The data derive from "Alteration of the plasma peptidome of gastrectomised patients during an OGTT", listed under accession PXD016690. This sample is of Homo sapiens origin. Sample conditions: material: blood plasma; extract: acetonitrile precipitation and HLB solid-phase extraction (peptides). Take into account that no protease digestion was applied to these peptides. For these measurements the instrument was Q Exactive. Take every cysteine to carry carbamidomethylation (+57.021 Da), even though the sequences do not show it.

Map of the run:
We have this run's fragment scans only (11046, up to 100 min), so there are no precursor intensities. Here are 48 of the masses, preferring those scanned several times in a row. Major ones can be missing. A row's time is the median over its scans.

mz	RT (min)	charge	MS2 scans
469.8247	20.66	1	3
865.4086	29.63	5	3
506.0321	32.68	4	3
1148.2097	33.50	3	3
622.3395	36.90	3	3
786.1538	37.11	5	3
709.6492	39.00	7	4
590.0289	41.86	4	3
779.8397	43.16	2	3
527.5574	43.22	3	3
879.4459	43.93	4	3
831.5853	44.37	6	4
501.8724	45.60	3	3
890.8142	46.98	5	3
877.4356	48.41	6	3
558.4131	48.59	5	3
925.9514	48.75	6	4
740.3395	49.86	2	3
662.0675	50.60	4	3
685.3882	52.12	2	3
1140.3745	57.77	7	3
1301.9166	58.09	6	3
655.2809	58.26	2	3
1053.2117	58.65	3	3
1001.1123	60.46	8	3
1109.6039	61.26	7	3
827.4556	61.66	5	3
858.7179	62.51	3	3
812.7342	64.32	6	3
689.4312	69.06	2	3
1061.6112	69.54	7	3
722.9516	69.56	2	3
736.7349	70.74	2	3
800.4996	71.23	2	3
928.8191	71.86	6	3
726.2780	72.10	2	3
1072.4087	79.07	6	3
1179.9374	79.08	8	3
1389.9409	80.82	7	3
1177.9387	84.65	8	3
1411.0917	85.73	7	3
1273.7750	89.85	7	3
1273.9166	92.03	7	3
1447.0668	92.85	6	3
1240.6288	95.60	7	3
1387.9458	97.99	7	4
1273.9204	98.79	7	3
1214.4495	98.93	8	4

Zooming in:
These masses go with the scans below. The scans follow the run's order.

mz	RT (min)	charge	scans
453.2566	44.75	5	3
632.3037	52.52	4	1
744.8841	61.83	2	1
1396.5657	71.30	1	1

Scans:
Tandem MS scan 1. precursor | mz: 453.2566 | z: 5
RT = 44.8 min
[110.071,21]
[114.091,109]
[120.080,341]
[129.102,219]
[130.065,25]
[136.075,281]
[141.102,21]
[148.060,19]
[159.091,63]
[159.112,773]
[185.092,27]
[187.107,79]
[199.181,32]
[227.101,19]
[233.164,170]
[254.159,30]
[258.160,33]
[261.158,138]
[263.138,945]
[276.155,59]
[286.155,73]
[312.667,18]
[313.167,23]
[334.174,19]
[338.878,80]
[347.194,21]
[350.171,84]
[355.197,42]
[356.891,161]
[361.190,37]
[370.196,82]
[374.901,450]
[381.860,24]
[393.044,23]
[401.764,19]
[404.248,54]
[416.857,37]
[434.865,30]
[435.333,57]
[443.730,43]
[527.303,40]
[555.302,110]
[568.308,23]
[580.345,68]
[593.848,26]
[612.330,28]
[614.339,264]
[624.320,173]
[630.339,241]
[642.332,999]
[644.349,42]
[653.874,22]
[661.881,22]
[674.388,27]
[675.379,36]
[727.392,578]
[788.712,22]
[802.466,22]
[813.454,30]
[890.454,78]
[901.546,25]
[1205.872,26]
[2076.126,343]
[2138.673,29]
Matches:
* SVFLIKGDKVWVYPPEKKE (confidence 99%)
Annotated peaks: 120.080 is F immonium; 130.065 is y2-NH3(2+); 136.075 is Y immonium; 148.060 is y1; 159.091 is W immonium; 159.112 is a2; 187.107 is b2; 276.155 is y2; 334.174 is b3; 355.197 is y6-H2O(2+); 404.248 is y3; 568.308 is y14(3+); 580.345 is int(PPEKK); 612.330 is y5-H2O; 630.339 is y5; 727.392 is y6; 890.454 is y7; 2076.126 is y17

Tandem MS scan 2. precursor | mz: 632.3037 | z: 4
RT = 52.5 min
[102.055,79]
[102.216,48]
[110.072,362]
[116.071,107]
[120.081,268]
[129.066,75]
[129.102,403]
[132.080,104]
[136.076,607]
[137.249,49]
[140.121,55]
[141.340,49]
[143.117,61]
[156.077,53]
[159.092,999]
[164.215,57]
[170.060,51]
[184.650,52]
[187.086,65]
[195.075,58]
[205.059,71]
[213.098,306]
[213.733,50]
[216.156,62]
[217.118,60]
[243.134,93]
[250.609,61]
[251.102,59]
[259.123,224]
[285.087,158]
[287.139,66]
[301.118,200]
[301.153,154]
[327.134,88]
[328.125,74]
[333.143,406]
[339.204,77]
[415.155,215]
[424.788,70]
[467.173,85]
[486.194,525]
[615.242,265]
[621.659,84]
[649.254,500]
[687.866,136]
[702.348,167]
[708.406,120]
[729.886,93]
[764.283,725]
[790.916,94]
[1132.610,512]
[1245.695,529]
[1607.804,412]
Matches:
* KEKHYYIGIIETTWDYASDHG (confidence 90%)
Annotated peaks: 102.055 is E immonium; 110.072 is H immonium; 136.076 is Y immonium; 159.092 is W immonium; 213.098 is y2; 243.134 is int(IE); 327.134 is int(YY); 328.125 is y3; 415.155 is y4; 486.194 is y5; 649.254 is y6; 687.866 is b11(2+); 729.886 is b12-NH3(2+); 764.283 is y7; 1132.610 is b9; 1245.695 is b10

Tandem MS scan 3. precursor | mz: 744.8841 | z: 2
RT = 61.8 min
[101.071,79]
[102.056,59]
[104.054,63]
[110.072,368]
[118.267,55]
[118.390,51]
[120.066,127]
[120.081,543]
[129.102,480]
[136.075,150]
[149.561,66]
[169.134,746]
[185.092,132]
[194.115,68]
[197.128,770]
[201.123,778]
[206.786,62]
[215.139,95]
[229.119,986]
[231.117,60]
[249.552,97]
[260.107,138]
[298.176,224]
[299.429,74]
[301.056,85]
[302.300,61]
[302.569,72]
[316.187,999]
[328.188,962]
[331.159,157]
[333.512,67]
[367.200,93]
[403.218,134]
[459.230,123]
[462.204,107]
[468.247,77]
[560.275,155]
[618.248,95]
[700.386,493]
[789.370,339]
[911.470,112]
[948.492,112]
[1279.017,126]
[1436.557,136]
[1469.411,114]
Matches:
* DIVMTQTPLSSPVT (confidence 99%)
Annotated peaks: 101.071 is Q immonium; 102.056 is y1-H2O; 104.054 is M immonium; 120.066 is y1; 169.134 is int(PV-CO); 185.092 is int(SP); 197.128 is int(PV); 201.123 is a2; 229.119 is b2; 231.117 is int(VM); 298.176 is y3-H2O; 316.187 is y3; 328.188 is b3; 331.159 is int(TQT); 403.218 is y4; 459.230 is b4; 462.204 is int(MTQT); 560.275 is b5; 700.386 is y7; 789.370 is b7; 911.470 is y9-H2O

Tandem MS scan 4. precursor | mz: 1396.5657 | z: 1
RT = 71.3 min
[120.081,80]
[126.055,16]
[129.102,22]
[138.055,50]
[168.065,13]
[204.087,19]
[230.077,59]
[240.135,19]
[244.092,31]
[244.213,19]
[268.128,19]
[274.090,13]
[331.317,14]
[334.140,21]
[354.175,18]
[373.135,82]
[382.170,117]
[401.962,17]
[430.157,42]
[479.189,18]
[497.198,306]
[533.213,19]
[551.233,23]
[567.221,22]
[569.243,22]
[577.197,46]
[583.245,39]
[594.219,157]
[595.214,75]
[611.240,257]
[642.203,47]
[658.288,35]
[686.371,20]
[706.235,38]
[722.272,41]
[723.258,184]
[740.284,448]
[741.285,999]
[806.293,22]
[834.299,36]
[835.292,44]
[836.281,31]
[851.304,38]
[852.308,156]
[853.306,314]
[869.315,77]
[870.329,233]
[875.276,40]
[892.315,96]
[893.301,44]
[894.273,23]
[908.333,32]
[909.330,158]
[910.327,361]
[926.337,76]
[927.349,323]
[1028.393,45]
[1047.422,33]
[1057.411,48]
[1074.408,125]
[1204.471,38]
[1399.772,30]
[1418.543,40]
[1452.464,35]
Matches:
* [Gln->pyro-Glu]-QGVNDNEEGFFSA (confidence 99%)
Annotated peaks: 120.081 is F immonium; 240.135 is a3; 268.128 is b3; 334.140 is int(EGF); 354.175 is a4; 373.135 is int(NEE); 382.170 is b4; 430.157 is int(NEEG); 497.198 is b5; 583.245 is a6; 594.219 is b6-NH3; 611.240 is b6; 722.272 is b7-H2O; 723.258 is b7-NH3; 740.284 is b7; 851.304 is b8-H2O; 852.308 is b8-NH3; 869.315 is b8; 908.333 is b9-H2O; 909.330 is b9-NH3; 926.337 is b9

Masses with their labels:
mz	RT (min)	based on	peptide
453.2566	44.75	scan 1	SVFLIKGDKVWVYPPEKKE
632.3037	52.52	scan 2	KEKHYYIGIIETTWDYASDHG
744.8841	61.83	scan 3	DIVMTQTPLSSPVT
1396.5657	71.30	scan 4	[Gln->pyro-Glu]-QGVNDNEEGFFSA